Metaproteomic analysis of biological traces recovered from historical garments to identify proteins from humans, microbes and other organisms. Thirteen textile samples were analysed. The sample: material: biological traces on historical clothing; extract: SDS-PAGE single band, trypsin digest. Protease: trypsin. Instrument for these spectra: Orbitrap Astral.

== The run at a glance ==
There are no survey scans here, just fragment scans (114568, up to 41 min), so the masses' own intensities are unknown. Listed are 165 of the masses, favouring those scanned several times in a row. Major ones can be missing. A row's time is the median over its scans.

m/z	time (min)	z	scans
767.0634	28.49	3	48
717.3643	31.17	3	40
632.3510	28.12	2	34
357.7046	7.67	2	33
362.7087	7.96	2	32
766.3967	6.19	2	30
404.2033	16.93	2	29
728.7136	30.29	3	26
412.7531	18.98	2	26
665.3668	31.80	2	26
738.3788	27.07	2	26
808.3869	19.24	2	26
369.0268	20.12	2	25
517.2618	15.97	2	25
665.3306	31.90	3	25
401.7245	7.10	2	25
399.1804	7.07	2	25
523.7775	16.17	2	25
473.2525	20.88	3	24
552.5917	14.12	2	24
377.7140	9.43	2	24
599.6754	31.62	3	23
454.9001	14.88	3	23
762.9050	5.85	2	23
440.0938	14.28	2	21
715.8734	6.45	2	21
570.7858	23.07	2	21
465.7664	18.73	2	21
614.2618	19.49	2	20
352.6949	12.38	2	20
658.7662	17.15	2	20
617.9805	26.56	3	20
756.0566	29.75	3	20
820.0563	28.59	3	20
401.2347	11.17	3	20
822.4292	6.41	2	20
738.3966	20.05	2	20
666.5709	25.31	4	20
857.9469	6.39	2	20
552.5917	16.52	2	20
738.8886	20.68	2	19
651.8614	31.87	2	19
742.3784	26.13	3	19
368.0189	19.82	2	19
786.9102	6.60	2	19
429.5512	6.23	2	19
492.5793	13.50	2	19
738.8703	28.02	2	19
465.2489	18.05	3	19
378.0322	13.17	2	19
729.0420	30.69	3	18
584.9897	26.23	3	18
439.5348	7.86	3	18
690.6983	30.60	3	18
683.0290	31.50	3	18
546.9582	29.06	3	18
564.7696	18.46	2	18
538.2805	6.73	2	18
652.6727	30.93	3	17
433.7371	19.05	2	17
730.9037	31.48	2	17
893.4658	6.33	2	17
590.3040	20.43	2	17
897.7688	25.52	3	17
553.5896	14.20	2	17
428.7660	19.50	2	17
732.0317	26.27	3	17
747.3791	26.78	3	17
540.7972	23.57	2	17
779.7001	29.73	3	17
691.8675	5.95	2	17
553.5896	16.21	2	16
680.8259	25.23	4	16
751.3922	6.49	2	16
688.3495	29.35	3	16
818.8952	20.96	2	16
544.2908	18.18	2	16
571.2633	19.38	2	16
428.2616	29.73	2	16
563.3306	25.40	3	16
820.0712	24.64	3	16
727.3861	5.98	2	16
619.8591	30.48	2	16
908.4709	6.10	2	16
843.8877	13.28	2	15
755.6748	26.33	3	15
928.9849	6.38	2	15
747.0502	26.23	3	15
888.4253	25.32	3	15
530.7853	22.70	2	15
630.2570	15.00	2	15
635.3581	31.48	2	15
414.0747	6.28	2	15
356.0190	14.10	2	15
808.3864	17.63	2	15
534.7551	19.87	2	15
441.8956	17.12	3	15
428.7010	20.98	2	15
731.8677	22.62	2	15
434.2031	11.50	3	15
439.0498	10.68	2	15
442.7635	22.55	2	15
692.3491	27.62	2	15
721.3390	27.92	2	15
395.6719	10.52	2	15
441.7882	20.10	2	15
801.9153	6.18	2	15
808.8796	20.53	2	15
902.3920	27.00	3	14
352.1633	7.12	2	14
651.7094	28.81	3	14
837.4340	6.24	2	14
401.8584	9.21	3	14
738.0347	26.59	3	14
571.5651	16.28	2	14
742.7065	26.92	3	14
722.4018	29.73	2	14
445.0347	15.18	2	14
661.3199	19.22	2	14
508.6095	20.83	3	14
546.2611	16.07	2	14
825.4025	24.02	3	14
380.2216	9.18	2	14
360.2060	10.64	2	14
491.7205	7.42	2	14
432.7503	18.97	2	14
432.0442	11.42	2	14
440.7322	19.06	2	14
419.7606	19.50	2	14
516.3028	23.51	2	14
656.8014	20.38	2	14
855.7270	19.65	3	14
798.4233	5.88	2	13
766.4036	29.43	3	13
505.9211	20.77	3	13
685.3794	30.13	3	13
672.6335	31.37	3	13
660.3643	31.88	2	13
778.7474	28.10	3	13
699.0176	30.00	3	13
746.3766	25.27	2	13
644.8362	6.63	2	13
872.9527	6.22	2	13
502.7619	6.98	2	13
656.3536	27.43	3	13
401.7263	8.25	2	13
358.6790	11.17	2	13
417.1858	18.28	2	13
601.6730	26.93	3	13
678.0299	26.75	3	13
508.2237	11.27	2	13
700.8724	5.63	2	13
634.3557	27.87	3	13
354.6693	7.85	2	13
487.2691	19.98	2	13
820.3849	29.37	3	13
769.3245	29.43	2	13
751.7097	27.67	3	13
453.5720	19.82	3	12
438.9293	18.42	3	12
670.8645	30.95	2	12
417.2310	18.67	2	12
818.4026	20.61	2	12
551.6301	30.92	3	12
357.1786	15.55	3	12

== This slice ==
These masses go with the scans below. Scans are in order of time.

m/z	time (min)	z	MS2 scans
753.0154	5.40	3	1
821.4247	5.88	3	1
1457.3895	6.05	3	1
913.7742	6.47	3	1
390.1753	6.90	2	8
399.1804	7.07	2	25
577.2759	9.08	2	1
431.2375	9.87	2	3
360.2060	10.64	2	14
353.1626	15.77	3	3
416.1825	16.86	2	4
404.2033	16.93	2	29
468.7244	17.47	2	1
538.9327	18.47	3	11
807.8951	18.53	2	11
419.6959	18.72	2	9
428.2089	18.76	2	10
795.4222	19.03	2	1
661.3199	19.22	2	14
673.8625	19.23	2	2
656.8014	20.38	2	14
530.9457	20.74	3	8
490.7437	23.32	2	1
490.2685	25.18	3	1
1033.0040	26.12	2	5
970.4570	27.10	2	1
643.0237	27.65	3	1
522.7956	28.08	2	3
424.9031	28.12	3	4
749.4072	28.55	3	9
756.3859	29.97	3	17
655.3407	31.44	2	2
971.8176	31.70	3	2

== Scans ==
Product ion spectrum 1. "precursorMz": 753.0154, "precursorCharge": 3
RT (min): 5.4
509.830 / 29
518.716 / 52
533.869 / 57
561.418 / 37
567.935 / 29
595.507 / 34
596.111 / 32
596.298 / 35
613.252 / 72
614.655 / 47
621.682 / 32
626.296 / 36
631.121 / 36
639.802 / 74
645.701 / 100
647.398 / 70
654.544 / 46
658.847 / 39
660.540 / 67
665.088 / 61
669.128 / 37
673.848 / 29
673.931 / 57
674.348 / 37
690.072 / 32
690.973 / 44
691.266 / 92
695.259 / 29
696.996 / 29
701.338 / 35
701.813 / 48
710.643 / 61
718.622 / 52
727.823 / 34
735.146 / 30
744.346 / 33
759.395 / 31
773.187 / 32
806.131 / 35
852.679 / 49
Proposed peptides:
  WPDGSLHWLEINGSLTHDR and an aluminium ion in place of three protons (+23.958 Da), position not fixed by the fragments: 0.40
  SC[Carbamidomethyl]DM[Oxidation]VFGPANLGEDAIKNFR: 0.10
  something unlisted: 0.50
Different peptides fit this precursor.
Peak identities (first sequence): y11^2 639.80; b12-H2O^2 727.82

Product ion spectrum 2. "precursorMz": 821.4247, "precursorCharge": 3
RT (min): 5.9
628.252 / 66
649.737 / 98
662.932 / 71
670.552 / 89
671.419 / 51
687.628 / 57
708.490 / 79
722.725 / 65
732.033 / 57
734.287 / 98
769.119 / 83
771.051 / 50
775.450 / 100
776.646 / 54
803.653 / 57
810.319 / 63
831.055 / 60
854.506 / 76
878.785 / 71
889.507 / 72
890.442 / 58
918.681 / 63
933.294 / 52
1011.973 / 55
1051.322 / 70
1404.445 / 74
Proposed peptides:
  MN[Deamidated]PLLILTFVAAALAAPFDDDDK: 0.30
  MNPLLILTFVAAALAAPFDDDDK picked at isotope +1: 0.10
  something unlisted: 0.60
Deamidation and a 13C precursor both add about 1 Da.
Peak identities (first sequence): y17^2 890.44

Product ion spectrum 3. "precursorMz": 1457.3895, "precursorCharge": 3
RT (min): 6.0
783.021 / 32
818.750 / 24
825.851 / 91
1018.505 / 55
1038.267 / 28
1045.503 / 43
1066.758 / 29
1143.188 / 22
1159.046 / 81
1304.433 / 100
Proposed peptides:
  EVFGVLEPFNIRMIC[Carbamidomethyl]YGASSHNLC[Carbamidomethyl]FLVP[Oxidation]GEDAEQVVQK picked at isotope +1: 0.15
  EVFGVLEPFNIRM[Oxidation]IC[Carbamidomethyl]YGASSHNLC[Carbamidomethyl]FLVPGEDAEQVVQK picked at isotope +1: 0.15
  something unlisted: 0.70
The fragments leave the site open.
Peak identities (first sequence): y9 1045.50; b9 1018.51

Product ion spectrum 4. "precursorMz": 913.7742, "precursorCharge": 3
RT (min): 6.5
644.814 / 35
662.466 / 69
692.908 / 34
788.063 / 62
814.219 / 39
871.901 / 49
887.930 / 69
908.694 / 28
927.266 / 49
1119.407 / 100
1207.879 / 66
Proposed peptides: unknown

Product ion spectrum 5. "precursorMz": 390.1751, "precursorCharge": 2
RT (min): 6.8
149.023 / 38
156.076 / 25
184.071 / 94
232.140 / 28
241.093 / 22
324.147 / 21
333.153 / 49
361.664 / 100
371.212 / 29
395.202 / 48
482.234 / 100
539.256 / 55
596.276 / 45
Proposed peptides:
  GGS[Dehydrated]GGSYGR: 0.90
Peak identities: y2 232.14; y3 395.20; y4 482.23; y5 539.26; y6 596.28; y7^2 333.15; y8^2 361.66; b3 184.07; b4 241.09; y7-H2O^2 324.15; a3 156.08

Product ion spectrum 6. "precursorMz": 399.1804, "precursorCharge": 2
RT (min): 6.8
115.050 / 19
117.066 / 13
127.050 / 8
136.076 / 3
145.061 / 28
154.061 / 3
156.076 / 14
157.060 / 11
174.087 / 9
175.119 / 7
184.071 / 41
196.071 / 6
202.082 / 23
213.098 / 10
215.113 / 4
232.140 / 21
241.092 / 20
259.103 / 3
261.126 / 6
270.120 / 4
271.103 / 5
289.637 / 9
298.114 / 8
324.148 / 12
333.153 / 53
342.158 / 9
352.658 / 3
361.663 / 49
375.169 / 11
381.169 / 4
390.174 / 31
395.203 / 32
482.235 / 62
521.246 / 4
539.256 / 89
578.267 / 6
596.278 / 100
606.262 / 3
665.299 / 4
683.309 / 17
Relative to scan 5, the neutral mass is about 18.01 Da heavier. Recurring here: that scan's y2, y3, y4, y5 and y6. Shifted by that mass, divided by the ion's charge: scan 5's b3 to 202.08, b4 to 259.10, y7^2 to 342.16.
Proposed peptides:
  GGSGGSYGR: 0.99
Peak identities: y1 175.12; y2 232.14; y3 395.20; y4 482.24; y5 539.26; y6 596.28; y7 683.31; y7^2 342.16; b2 115.05; b3 202.08; b4 259.10; y2-NH3 215.11; y5-H2O 521.25; y5-H2O^2 261.13; y6-H2O 578.27; y6-H2O^2 289.64; y7-H2O 665.30; y7-H2O^2 333.15; y8-H2O^2 361.66; b3-H2O 184.07; b4-H2O 241.09; b5-H2O 298.11; a3 174.09; precursor-H2O^2 390.17; internal GS-CO 117.07; internal GS-H2O 127.05; internal GS 145.06; imm Y 136.08

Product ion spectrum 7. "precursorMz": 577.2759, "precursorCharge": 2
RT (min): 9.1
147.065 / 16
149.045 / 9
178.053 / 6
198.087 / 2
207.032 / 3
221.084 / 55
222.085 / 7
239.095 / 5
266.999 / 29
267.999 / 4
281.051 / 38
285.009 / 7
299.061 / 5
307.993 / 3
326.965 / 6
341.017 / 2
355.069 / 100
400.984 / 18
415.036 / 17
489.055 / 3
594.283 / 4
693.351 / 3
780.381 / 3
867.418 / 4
Proposed peptides:
  GSAASSVSSASSR: 0.90
Peak identities: y6 594.28; y7 693.35; y8 780.38; y9 867.42; b3-H2O 198.09

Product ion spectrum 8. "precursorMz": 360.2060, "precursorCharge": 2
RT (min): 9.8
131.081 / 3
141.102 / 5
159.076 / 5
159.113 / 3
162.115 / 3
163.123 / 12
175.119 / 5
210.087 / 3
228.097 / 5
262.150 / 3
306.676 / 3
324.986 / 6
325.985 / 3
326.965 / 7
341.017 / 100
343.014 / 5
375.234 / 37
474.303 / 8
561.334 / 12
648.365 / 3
Proposed peptides:
  ASSVISR: 0.99
Peak identities: y1 175.12; y2 262.15; y3 375.23; y4 474.30; y5 561.33; y6 648.37; b2 159.08; b3-H2O 228.10; a2 131.08

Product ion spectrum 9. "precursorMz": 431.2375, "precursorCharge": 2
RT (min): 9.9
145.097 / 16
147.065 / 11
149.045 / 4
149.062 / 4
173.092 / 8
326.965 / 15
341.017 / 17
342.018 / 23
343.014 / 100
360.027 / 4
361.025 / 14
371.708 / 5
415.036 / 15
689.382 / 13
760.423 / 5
Proposed peptides:
  TATEQIAK: 0.70
  something unlisted: 0.30
Peak identities: y6 689.38; y7 760.42; b2 173.09; y7-H2O^2 371.71; a2 145.10

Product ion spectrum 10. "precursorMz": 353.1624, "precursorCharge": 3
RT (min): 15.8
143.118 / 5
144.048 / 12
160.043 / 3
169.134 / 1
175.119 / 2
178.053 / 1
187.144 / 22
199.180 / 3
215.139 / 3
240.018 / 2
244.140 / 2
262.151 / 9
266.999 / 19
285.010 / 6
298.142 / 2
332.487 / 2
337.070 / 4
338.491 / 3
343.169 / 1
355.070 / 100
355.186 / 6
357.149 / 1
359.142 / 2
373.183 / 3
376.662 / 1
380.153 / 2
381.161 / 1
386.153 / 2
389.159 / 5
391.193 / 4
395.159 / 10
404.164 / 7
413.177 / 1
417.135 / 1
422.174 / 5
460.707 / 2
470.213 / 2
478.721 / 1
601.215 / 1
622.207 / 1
Proposed peptides:
  TLLEGEESR and an aluminium ion in place of three protons (+23.958 Da), position not fixed by the fragments: 0.75
  something unlisted: 0.25
Peak identities: y1 175.12; y2 262.15; y3 391.19; y5 601.22; y7^2 422.17; y8^2 478.72; b2 215.14; y2-H2O 244.14; y3-H2O 373.18; a2 187.14

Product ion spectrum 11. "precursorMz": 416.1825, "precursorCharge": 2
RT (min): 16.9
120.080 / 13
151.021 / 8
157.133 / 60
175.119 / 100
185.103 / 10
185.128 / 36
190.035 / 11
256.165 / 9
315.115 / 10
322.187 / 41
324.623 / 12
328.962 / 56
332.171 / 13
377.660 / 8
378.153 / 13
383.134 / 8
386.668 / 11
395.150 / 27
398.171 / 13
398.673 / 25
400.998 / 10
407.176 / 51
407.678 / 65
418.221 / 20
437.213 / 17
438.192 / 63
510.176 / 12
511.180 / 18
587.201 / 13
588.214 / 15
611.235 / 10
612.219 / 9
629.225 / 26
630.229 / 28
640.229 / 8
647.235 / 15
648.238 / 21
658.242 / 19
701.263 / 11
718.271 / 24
Proposed peptides:
  LAADDFR plus an aluminium ion in place of three protons (+23.958 Da), site not determined: 0.90
Peak identities: y1 175.12; y2 322.19; y3 437.21; y5 647.24; y6 718.27; b2 185.13; b3 256.17; b4 395.15; b5 510.18; y5-H2O 629.23; y5-H2O^2 315.12; a2 157.13; precursor-H2O^2 407.18; imm F 120.08

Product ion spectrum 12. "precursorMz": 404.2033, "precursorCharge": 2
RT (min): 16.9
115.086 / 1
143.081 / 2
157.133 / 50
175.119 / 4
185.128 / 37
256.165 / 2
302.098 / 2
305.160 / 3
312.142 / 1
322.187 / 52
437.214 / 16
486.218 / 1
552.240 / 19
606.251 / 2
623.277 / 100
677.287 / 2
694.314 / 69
Compared with scan 11, the neutral mass is about 23.96 Da lighter. Recurring here: scan 11's b2, b3, y1, y2 and y3. Moved by the same mass: that scan's b5 to 486.22, y5 to 623.28, y6 to 694.31.
Proposed peptides:
  LAADDFR: 0.99
Peak identities: y1 175.12; y2 322.19; y3 437.21; y4 552.24; y5 623.28; y5^2 312.14; y6 694.31; b2 185.13; b3 256.17; b5 486.22; y2-NH3 305.16; y5-NH3 606.25; y6-NH3 677.29; a2 157.13; internal AA-CO 115.09; internal AA 143.08; internal ADD 302.10

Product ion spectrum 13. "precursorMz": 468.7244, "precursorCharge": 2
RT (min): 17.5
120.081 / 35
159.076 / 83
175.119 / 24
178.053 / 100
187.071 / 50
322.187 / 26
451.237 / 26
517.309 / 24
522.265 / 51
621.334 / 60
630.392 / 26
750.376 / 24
Proposed peptides:
  DAEVAEFR: 0.99
Peak identities: y1 175.12; y2 322.19; y4 522.27; y5 621.33; y6 750.38; b2 187.07; a2 159.08; imm F 120.08

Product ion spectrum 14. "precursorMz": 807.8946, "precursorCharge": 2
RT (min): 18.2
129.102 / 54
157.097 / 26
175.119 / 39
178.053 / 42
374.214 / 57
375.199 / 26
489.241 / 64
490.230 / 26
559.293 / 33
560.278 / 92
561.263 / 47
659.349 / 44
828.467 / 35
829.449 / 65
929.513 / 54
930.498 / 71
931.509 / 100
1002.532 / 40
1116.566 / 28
Proposed peptides:
  GVGNGNDATGLVANAQ[Deamidated]R: 0.50
  GVGNGNDATGLVAN[Deamidated]AQR: 0.50
The fragments leave the site open.
Peak identities (first sequence): y1 175.12; y3 375.20; y4 489.24; y5 560.28; y6 659.35; y8 829.45; y9 930.50; y11 1116.57; b2 157.10; a2 129.10

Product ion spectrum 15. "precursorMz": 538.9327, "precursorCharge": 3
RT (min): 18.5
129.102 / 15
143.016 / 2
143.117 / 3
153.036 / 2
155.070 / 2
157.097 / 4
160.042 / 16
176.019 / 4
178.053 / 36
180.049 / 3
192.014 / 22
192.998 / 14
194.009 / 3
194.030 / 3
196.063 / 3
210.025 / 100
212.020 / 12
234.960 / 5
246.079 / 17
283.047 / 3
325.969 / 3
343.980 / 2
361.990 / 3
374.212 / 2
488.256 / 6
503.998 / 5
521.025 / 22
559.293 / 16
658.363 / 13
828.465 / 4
Proposed peptides:
  GVGN[Deamidated]GNDATGLVANAQR: 0.75
  GVGNGN[Deamidated]DATGLVANAQR: 0.15
Peak identities (first sequence): y3 374.21; y4 488.26; y5 559.29; y6 658.36; y8 828.47; b2 157.10; a2 129.10

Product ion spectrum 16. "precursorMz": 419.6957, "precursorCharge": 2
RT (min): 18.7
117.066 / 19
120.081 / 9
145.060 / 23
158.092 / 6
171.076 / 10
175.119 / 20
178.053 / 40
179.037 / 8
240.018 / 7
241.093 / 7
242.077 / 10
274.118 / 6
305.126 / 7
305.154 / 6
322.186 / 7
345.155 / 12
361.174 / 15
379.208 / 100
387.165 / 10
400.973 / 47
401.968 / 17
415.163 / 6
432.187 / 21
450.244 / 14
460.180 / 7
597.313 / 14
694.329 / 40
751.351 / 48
Proposed peptides:
  SGN[Ammonia-loss]FAGFR: 0.90
Peak identities: y1 175.12; y2 322.19; y3 379.21; y4 450.24; y5 597.31; y6 694.33; y7 751.35; b2 145.06; b3 242.08; b5 460.18; y1-NH3 158.09; a2 117.07; a5 432.19; imm F 120.08

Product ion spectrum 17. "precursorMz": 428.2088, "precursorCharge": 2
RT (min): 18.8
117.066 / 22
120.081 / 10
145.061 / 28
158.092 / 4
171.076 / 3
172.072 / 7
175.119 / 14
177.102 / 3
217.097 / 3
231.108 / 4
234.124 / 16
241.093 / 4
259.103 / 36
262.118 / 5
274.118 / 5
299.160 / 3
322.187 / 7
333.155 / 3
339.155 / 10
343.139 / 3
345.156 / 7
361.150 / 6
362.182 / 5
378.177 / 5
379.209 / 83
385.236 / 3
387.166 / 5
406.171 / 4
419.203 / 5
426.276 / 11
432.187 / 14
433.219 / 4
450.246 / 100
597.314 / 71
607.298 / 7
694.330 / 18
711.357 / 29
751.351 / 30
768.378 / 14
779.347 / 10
Against scan 16, the neutral mass is about 17.03 Da heavier. The peaks in common include scan 16's b2, y1, y2, y3, y4 and y5. Moved by the same mass: scan 16's b3 to 259.10, y6 to 711.36, y7 to 768.38.
Proposed peptides:
  SGNFAGFR: 0.99
Peak identities: y1 175.12; y2 322.19; y3 379.21; y4 450.25; y5 597.31; y5^2 299.16; y6 711.36; y7 768.38; b2 145.06; b3 259.10; b4 406.17; y1-NH3 158.09; y3-NH3 362.18; y4-NH3 433.22; y6-NH3 694.33; y7-NH3 751.35; b3-H2O 241.09; a2 117.07; a3 231.11; a4 378.18; precursor-H2O^2 419.20; internal GN 172.07; internal NF-CO 234.12; internal NF 262.12; internal NFA 333.16; imm F 120.08

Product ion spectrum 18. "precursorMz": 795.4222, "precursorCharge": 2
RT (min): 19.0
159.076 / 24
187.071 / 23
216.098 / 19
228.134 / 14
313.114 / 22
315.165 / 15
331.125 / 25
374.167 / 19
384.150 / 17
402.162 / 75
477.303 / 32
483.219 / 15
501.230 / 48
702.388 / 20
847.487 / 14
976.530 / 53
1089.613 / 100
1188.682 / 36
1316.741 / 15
Proposed peptides:
  DASGAVIEEQITTKK: 0.99
Peak identities: y4 477.30; y7 847.49; y8 976.53; y9 1089.61; y10 1188.68; y12 1316.74; y13^2 702.39; b2 187.07; b4 331.13; b5 402.16; b6 501.23; b4-H2O 313.11; b5-H2O 384.15; b6-H2O 483.22; a2 159.08; a5 374.17; internal ASG 216.10; internal GAV 228.13; internal SGAV 315.17

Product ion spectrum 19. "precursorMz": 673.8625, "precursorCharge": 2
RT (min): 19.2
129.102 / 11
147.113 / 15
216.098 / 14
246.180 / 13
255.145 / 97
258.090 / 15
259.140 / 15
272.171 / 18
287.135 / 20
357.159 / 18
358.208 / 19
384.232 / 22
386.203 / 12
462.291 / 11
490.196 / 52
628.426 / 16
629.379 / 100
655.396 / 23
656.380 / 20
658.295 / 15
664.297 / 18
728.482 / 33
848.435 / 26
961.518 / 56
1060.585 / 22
Proposed peptides:
  ASGAVIEEQITTK: 0.99
Peak identities: y1 147.11; y4 462.29; y7 848.44; y8 961.52; y9 1060.59; b3 216.10; b4 287.14; b5 386.20; y1-H2O 129.10; a4 259.14; a5 358.21

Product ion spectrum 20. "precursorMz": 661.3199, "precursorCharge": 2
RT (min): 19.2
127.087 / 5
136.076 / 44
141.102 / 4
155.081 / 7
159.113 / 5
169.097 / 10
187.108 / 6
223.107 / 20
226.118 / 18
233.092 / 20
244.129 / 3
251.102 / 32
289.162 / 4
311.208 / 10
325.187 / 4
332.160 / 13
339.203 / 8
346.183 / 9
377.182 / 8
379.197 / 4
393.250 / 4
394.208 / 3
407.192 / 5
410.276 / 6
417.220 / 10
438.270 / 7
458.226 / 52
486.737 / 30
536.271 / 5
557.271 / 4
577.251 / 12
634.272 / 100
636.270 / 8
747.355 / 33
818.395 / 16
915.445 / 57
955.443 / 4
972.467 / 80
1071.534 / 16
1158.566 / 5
Proposed peptides:
  YSVGPALGC[Carbamidomethyl]AGGGR: 0.99
Peak identities: y3 289.16; y4 346.18; y5 417.22; y6 577.25; y7 634.27; y8 747.36; y9 818.40; y10 915.45; y10^2 458.23; y11 972.47; y11^2 486.74; y12 1071.53; y12^2 536.27; y13 1158.57; b2 251.10; b4 407.19; y11-NH3 955.44; b2-H2O 233.09; b3-H2O 332.16; b6-H2O 557.27; a2 223.11; a4 379.20; internal GP-CO 127.09; internal PA-CO 141.10; internal GP 155.08; internal SV-CO 159.11; internal PA 169.10; internal SV 187.11; internal GPA 226.12; internal SVG 244.13; internal VGPA 325.19; internal GPAL 339.20; imm Y 136.08

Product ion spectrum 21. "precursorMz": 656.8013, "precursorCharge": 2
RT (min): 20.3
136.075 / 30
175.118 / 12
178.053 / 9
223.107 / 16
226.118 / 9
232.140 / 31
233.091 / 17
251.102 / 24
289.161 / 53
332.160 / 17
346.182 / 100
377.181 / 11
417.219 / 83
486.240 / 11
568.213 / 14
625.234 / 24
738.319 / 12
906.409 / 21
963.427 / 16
Against scan 20, the neutral mass is about 9.04 Da lighter. Recurring here: scan 20's b2, y3, y4 and y5. Shifted by that mass: that scan's y6 to 568.21, y7 to 625.23, y8 to 738.32, y10 to 906.41, y11 to 963.43.
Proposed peptides:
  YSVGPALGC[Trioxidation]AGGGR: 0.90
Peak identities: y1 175.12; y2 232.14; y3 289.16; y4 346.18; y5 417.22; y6 568.21; y7 625.23; y8 738.32; y10 906.41; y11 963.43; b2 251.10; b2-H2O 233.09; b3-H2O 332.16; a2 223.11; internal GPA 226.12; imm Y 136.08

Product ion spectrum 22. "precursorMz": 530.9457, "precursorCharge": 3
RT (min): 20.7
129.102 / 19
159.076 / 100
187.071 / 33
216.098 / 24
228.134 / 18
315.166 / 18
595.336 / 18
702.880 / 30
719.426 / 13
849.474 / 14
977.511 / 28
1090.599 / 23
Relative to scan 18, this peptide measures about 0.99 Da heavier. Shared peaks include that scan's b2. Moved by the same mass, divided by the ion's charge: that scan's y8 to 977.51, y9 to 1090.60, y13^2 to 702.88.
Proposed peptides:
  DASGAVIEEQ[Deamidated]ITTKK: 0.85
  something unlisted: 0.15
Peak identities: y6 719.43; y8 977.51; y9 1090.60; y10^2 595.34; y13^2 702.88; b2 187.07; y1-H2O 129.10; a2 159.08; internal ASG 216.10; internal GAV 228.13; internal SGAV 315.17

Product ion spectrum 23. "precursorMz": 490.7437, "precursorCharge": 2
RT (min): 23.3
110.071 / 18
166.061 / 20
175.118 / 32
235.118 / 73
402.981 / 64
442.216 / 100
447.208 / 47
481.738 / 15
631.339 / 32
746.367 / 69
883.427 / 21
Proposed peptides:
  PHDDLVER: 0.99
Peak identities: y1 175.12; y5 631.34; y6 746.37; y7 883.43; y7^2 442.22; b2 235.12; precursor-H2O^2 481.74; imm H 110.07

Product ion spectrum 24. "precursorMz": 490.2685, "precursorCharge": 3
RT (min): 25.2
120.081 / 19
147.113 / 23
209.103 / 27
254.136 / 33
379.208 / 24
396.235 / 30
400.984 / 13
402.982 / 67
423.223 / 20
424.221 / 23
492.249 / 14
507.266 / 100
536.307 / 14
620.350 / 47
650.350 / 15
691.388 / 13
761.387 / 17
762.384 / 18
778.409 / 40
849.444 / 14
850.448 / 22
Proposed peptides:
  HAIGQLAQNLFEK: 0.99
Peak identities: y1 147.11; y3 423.22; y4 536.31; y5 650.35; y6 778.41; y7 849.44; b2 209.10; b4 379.21; b5 507.27; b5^2 254.14; b6 620.35; b7 691.39; y6-NH3 761.39; imm F 120.08

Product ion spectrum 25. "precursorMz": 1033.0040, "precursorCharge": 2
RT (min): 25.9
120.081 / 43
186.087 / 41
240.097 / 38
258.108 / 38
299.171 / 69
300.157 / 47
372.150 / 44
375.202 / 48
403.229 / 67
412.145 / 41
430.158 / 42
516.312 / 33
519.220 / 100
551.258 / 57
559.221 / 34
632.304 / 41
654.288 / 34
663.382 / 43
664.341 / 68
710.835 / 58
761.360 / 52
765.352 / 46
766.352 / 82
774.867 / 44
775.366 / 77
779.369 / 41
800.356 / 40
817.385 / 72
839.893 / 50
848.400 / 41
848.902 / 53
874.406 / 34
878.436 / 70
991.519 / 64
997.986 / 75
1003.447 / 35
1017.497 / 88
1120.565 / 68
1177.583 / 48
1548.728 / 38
Proposed peptides: unknown

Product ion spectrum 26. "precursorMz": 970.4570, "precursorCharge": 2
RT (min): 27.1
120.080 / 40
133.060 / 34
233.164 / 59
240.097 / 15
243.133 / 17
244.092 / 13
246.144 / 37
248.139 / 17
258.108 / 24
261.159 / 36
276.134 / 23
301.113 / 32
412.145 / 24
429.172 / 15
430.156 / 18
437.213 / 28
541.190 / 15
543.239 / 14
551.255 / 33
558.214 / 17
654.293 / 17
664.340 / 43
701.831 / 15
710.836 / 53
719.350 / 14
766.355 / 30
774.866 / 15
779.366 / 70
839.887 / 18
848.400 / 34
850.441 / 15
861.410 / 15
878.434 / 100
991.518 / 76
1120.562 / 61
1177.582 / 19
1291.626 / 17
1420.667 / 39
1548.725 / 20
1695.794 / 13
Proposed peptides:
  EIMEQQRM[Oxidation]VREMMGR: 0.25
  something unlisted: 0.75
Peak identities: y6 779.37; y7 878.43; y11^2 719.35; b2 243.13; y7-NH3 861.41; y10-H2O 1291.63; y11-NH3 1420.67; y11-NH3^2 710.84; y12-H2O 1548.73; y12-H2O^2 774.87

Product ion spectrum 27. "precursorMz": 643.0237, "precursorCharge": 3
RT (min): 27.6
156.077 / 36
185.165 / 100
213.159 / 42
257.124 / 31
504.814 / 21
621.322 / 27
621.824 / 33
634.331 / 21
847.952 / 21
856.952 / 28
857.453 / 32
Proposed peptides:
  LVLC[Carbamidomethyl]GGKVYYDLLEKR picked at isotope +1: 0.60
  something unlisted: 0.40
Peak identities: y14^2 857.45; b2 213.16; a2 185.17

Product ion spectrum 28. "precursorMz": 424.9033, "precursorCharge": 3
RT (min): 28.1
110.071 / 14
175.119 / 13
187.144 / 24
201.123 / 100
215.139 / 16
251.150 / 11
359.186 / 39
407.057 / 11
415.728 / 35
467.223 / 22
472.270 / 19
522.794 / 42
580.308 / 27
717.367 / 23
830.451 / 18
Proposed peptides:
  DLTLLHIYER: 0.99
Peak identities: y1 175.12; y3 467.22; y4 580.31; y5 717.37; y5^2 359.19; y6 830.45; y6^2 415.73; y7^2 472.27; y8^2 522.79; a2 201.12; internal LT-CO 187.14; internal LT 215.14; internal LH 251.15; imm H 110.07

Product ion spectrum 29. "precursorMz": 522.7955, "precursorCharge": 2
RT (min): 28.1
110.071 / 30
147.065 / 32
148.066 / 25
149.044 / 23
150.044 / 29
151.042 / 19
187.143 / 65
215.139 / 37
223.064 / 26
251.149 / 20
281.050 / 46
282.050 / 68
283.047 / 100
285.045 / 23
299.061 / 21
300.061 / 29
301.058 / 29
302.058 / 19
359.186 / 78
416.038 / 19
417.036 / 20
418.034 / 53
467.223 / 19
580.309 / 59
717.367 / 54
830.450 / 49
Against scan 28, the neutral mass is about 228.11 Da lighter. The peaks in common include that scan's y3, y4, y5, y5^2 and y6.
Proposed peptides:
  TLLHIYER: 0.98
Peak identities: y3 467.22; y4 580.31; y5 717.37; y5^2 359.19; y6 830.45; b2 215.14; a2 187.14; imm H 110.07

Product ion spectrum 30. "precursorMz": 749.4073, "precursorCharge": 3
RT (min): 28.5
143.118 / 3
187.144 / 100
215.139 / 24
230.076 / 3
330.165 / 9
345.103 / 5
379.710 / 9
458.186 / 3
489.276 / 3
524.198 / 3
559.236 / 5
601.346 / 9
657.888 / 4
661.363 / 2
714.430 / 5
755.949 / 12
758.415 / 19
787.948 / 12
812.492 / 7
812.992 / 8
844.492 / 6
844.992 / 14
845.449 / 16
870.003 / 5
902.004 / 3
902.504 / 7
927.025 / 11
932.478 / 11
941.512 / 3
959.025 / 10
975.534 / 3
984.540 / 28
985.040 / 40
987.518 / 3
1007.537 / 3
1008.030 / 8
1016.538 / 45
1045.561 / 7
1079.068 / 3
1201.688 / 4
Proposed peptides:
  VETVDRFQILTLWLPDSLT: 0.60
  something unlisted: 0.40
Peak identities: y9 1045.56; y16^2 959.03; b3 330.17; b17^2 1007.54; y2-H2O 215.14

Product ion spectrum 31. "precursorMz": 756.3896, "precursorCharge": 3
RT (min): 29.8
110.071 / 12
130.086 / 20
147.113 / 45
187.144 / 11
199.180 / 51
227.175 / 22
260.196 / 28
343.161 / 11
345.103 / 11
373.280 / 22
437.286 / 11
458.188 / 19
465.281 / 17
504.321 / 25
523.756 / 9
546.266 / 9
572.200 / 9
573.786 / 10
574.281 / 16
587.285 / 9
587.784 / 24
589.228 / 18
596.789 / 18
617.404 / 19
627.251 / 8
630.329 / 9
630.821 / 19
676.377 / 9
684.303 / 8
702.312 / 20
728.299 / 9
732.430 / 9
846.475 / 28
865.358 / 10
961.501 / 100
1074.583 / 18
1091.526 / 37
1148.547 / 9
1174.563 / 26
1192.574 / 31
Proposed peptides: no confident match

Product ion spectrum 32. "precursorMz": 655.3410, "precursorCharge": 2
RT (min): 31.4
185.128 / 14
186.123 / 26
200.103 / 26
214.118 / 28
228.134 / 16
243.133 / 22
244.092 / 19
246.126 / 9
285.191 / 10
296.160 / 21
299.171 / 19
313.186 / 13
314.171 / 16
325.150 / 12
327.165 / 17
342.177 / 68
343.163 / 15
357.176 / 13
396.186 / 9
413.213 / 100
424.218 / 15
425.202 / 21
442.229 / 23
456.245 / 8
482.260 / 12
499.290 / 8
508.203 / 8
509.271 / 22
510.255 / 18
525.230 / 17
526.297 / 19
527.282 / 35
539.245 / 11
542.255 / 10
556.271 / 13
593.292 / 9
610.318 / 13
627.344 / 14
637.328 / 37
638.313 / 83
Proposed peptides:
  EINKNTTFNTK: 0.40
  NLLSLMHHSTR picked at isotope +1: 0.20
  something unlisted: 0.40
Different peptides fit this precursor.
Peak identities (first sequence): y4 509.27; y5 610.32; b2 243.13; b3 357.18; y5-NH3 593.29

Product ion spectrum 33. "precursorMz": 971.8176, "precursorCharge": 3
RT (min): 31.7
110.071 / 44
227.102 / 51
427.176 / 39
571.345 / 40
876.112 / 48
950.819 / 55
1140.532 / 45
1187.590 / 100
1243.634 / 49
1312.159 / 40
Proposed peptides:
  AAM[Oxidation]HLDTVFSFC[Carbamidomethyl]DRDLVTVFPEVVK picked at isotope +1: 0.60
  something unlisted: 0.40
Peak identities: y5 571.35; y21^2 1243.63; y22^2 1312.16; b4 427.18; internal PE 227.10; imm H 110.07

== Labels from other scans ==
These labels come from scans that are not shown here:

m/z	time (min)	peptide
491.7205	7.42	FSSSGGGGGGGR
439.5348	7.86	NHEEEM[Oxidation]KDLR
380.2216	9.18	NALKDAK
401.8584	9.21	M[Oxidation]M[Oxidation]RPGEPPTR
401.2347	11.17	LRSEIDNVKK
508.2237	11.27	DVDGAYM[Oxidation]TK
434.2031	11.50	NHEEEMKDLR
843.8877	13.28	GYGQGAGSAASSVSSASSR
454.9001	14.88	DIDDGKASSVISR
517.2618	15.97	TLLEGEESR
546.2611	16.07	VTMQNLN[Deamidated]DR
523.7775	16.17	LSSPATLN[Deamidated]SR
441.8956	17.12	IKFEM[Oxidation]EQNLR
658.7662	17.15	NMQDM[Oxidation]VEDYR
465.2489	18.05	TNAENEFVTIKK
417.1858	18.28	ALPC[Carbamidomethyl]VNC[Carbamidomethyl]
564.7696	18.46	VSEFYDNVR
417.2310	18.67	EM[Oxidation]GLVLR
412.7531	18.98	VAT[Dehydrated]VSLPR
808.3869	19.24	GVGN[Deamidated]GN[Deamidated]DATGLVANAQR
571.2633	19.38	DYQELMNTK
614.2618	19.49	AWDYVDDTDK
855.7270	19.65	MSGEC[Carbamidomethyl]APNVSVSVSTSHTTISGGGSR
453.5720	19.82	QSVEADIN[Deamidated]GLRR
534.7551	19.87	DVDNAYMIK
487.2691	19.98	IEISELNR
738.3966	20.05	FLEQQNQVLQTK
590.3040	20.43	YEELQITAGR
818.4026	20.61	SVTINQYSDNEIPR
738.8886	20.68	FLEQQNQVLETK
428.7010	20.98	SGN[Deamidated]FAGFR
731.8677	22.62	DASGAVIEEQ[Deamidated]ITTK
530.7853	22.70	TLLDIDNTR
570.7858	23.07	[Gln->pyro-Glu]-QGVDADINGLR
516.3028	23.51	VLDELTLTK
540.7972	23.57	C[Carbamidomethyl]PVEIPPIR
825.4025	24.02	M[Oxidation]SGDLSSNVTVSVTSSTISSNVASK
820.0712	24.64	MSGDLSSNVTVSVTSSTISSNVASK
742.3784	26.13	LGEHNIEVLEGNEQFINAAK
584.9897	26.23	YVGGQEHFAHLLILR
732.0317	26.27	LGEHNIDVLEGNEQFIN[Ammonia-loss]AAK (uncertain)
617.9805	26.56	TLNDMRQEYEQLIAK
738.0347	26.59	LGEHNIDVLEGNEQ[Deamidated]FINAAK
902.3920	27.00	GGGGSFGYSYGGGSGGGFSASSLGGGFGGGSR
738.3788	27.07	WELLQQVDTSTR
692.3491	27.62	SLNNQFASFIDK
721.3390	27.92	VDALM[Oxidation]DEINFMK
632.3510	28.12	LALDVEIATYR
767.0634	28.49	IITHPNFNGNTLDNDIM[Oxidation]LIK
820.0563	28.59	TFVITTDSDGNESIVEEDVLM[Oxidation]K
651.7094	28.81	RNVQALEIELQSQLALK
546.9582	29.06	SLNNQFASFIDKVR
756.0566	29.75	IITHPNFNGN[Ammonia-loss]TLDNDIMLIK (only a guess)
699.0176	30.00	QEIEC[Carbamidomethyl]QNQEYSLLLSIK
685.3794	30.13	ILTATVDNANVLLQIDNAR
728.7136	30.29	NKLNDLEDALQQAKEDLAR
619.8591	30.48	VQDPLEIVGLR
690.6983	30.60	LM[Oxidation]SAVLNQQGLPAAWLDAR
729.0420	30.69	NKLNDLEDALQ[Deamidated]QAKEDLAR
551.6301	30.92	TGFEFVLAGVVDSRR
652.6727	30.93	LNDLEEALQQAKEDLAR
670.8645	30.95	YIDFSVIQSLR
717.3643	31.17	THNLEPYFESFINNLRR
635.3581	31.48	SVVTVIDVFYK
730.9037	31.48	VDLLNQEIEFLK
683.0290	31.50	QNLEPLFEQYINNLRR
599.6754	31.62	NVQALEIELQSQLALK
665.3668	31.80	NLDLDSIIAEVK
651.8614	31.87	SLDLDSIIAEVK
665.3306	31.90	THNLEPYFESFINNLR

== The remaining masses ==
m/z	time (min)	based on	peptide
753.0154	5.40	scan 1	WPDGSLHWLEINGSLTHDR plus an aluminium ion in place of three protons (+23.958 Da), site not determined (only a guess)
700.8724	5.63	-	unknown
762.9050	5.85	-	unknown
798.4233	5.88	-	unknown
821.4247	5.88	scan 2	MN[Deamidated]PLLILTFVAAALAAPFDDDDK (only a guess)
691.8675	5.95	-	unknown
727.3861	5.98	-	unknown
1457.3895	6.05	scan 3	EVFGVLEPFNIRMIC[Carbamidomethyl]YGASSHNLC[Carbamidomethyl]FLVP[Oxidation]GEDAEQVVQK picked at isotope +1 (only a guess)
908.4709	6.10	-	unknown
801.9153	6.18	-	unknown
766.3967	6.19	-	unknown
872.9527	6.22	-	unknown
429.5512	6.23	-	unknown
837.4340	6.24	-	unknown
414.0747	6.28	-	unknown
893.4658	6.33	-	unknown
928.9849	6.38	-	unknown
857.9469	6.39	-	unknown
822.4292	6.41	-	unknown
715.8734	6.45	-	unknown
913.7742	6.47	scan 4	unknown
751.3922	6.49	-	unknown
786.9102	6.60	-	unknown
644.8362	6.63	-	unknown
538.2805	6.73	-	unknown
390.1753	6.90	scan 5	GGS[Dehydrated]GGSYGR
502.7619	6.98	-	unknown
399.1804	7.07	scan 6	GGSGGSYGR
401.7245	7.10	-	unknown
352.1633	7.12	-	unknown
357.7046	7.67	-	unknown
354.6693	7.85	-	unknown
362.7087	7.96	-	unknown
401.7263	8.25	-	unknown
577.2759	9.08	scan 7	GSAASSVSSASSR
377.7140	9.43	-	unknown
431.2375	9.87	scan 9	TATEQIAK (uncertain)
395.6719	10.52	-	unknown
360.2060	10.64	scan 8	ASSVISR
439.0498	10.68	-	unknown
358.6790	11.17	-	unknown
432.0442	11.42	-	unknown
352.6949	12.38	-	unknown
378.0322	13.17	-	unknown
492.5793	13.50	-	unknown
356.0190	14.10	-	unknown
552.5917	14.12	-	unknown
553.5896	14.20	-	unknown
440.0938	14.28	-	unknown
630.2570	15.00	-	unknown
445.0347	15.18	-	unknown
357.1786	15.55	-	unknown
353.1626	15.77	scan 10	TLLEGEESR with an aluminium ion in place of three protons (+23.958 Da) (unlocalised) (uncertain)
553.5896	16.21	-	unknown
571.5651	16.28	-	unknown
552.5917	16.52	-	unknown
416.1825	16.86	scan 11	LAADDFR and an aluminium ion in place of three protons (+23.958 Da), position not fixed by the fragments
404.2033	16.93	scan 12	LAADDFR
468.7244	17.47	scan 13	DAEVAEFR
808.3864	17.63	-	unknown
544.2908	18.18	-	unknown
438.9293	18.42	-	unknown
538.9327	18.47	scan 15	GVGN[Deamidated]GNDATGLVANAQR (uncertain)
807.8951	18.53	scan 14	GVGNGNDATGLVANAQ[Deamidated]R (site uncertain)
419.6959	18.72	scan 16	SGN[Ammonia-loss]FAGFR
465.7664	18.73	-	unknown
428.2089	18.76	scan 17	SGNFAGFR
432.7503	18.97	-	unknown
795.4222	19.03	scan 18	DASGAVIEEQITTKK
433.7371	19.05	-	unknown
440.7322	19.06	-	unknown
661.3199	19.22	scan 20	YSVGPALGC[Carbamidomethyl]AGGGR
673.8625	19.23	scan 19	ASGAVIEEQITTK
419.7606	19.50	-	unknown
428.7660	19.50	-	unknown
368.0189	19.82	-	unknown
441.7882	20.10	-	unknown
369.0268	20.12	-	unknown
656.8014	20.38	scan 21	YSVGPALGC[Trioxidation]AGGGR
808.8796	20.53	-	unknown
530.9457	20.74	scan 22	DASGAVIEEQ[Deamidated]ITTKK
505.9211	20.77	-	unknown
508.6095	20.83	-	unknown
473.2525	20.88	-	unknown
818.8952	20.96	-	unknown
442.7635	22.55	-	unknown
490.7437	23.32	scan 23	PHDDLVER
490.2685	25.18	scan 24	HAIGQLAQNLFEK
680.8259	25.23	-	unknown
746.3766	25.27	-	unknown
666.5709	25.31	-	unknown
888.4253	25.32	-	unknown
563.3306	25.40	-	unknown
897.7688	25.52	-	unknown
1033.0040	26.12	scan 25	unknown
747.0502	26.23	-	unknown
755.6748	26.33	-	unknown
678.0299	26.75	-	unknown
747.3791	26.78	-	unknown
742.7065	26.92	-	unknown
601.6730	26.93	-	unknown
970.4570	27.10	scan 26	EIMEQQRM[Oxidation]VREMMGR (only a guess)
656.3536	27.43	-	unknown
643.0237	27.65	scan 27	LVLC[Carbamidomethyl]GGKVYYDLLEKR picked at isotope +1 (uncertain)
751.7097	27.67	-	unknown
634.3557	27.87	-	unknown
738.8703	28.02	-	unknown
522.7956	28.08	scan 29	TLLHIYER
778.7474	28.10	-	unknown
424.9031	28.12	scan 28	DLTLLHIYER
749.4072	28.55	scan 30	VETVDRFQILTLWLPDSLT (uncertain)
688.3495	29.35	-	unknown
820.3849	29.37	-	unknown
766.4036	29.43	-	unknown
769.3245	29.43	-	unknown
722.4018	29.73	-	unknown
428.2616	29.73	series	probably a PEG-type polymer or detergent, in a series 44.026 Da apart in neutral mass
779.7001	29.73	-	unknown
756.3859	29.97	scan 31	unknown
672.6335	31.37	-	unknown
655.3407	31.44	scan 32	EINKNTTFNTK (only a guess)
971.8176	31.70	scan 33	AAM[Oxidation]HLDTVFSFC[Carbamidomethyl]DRDLVTVFPEVVK picked at isotope +1 (uncertain)
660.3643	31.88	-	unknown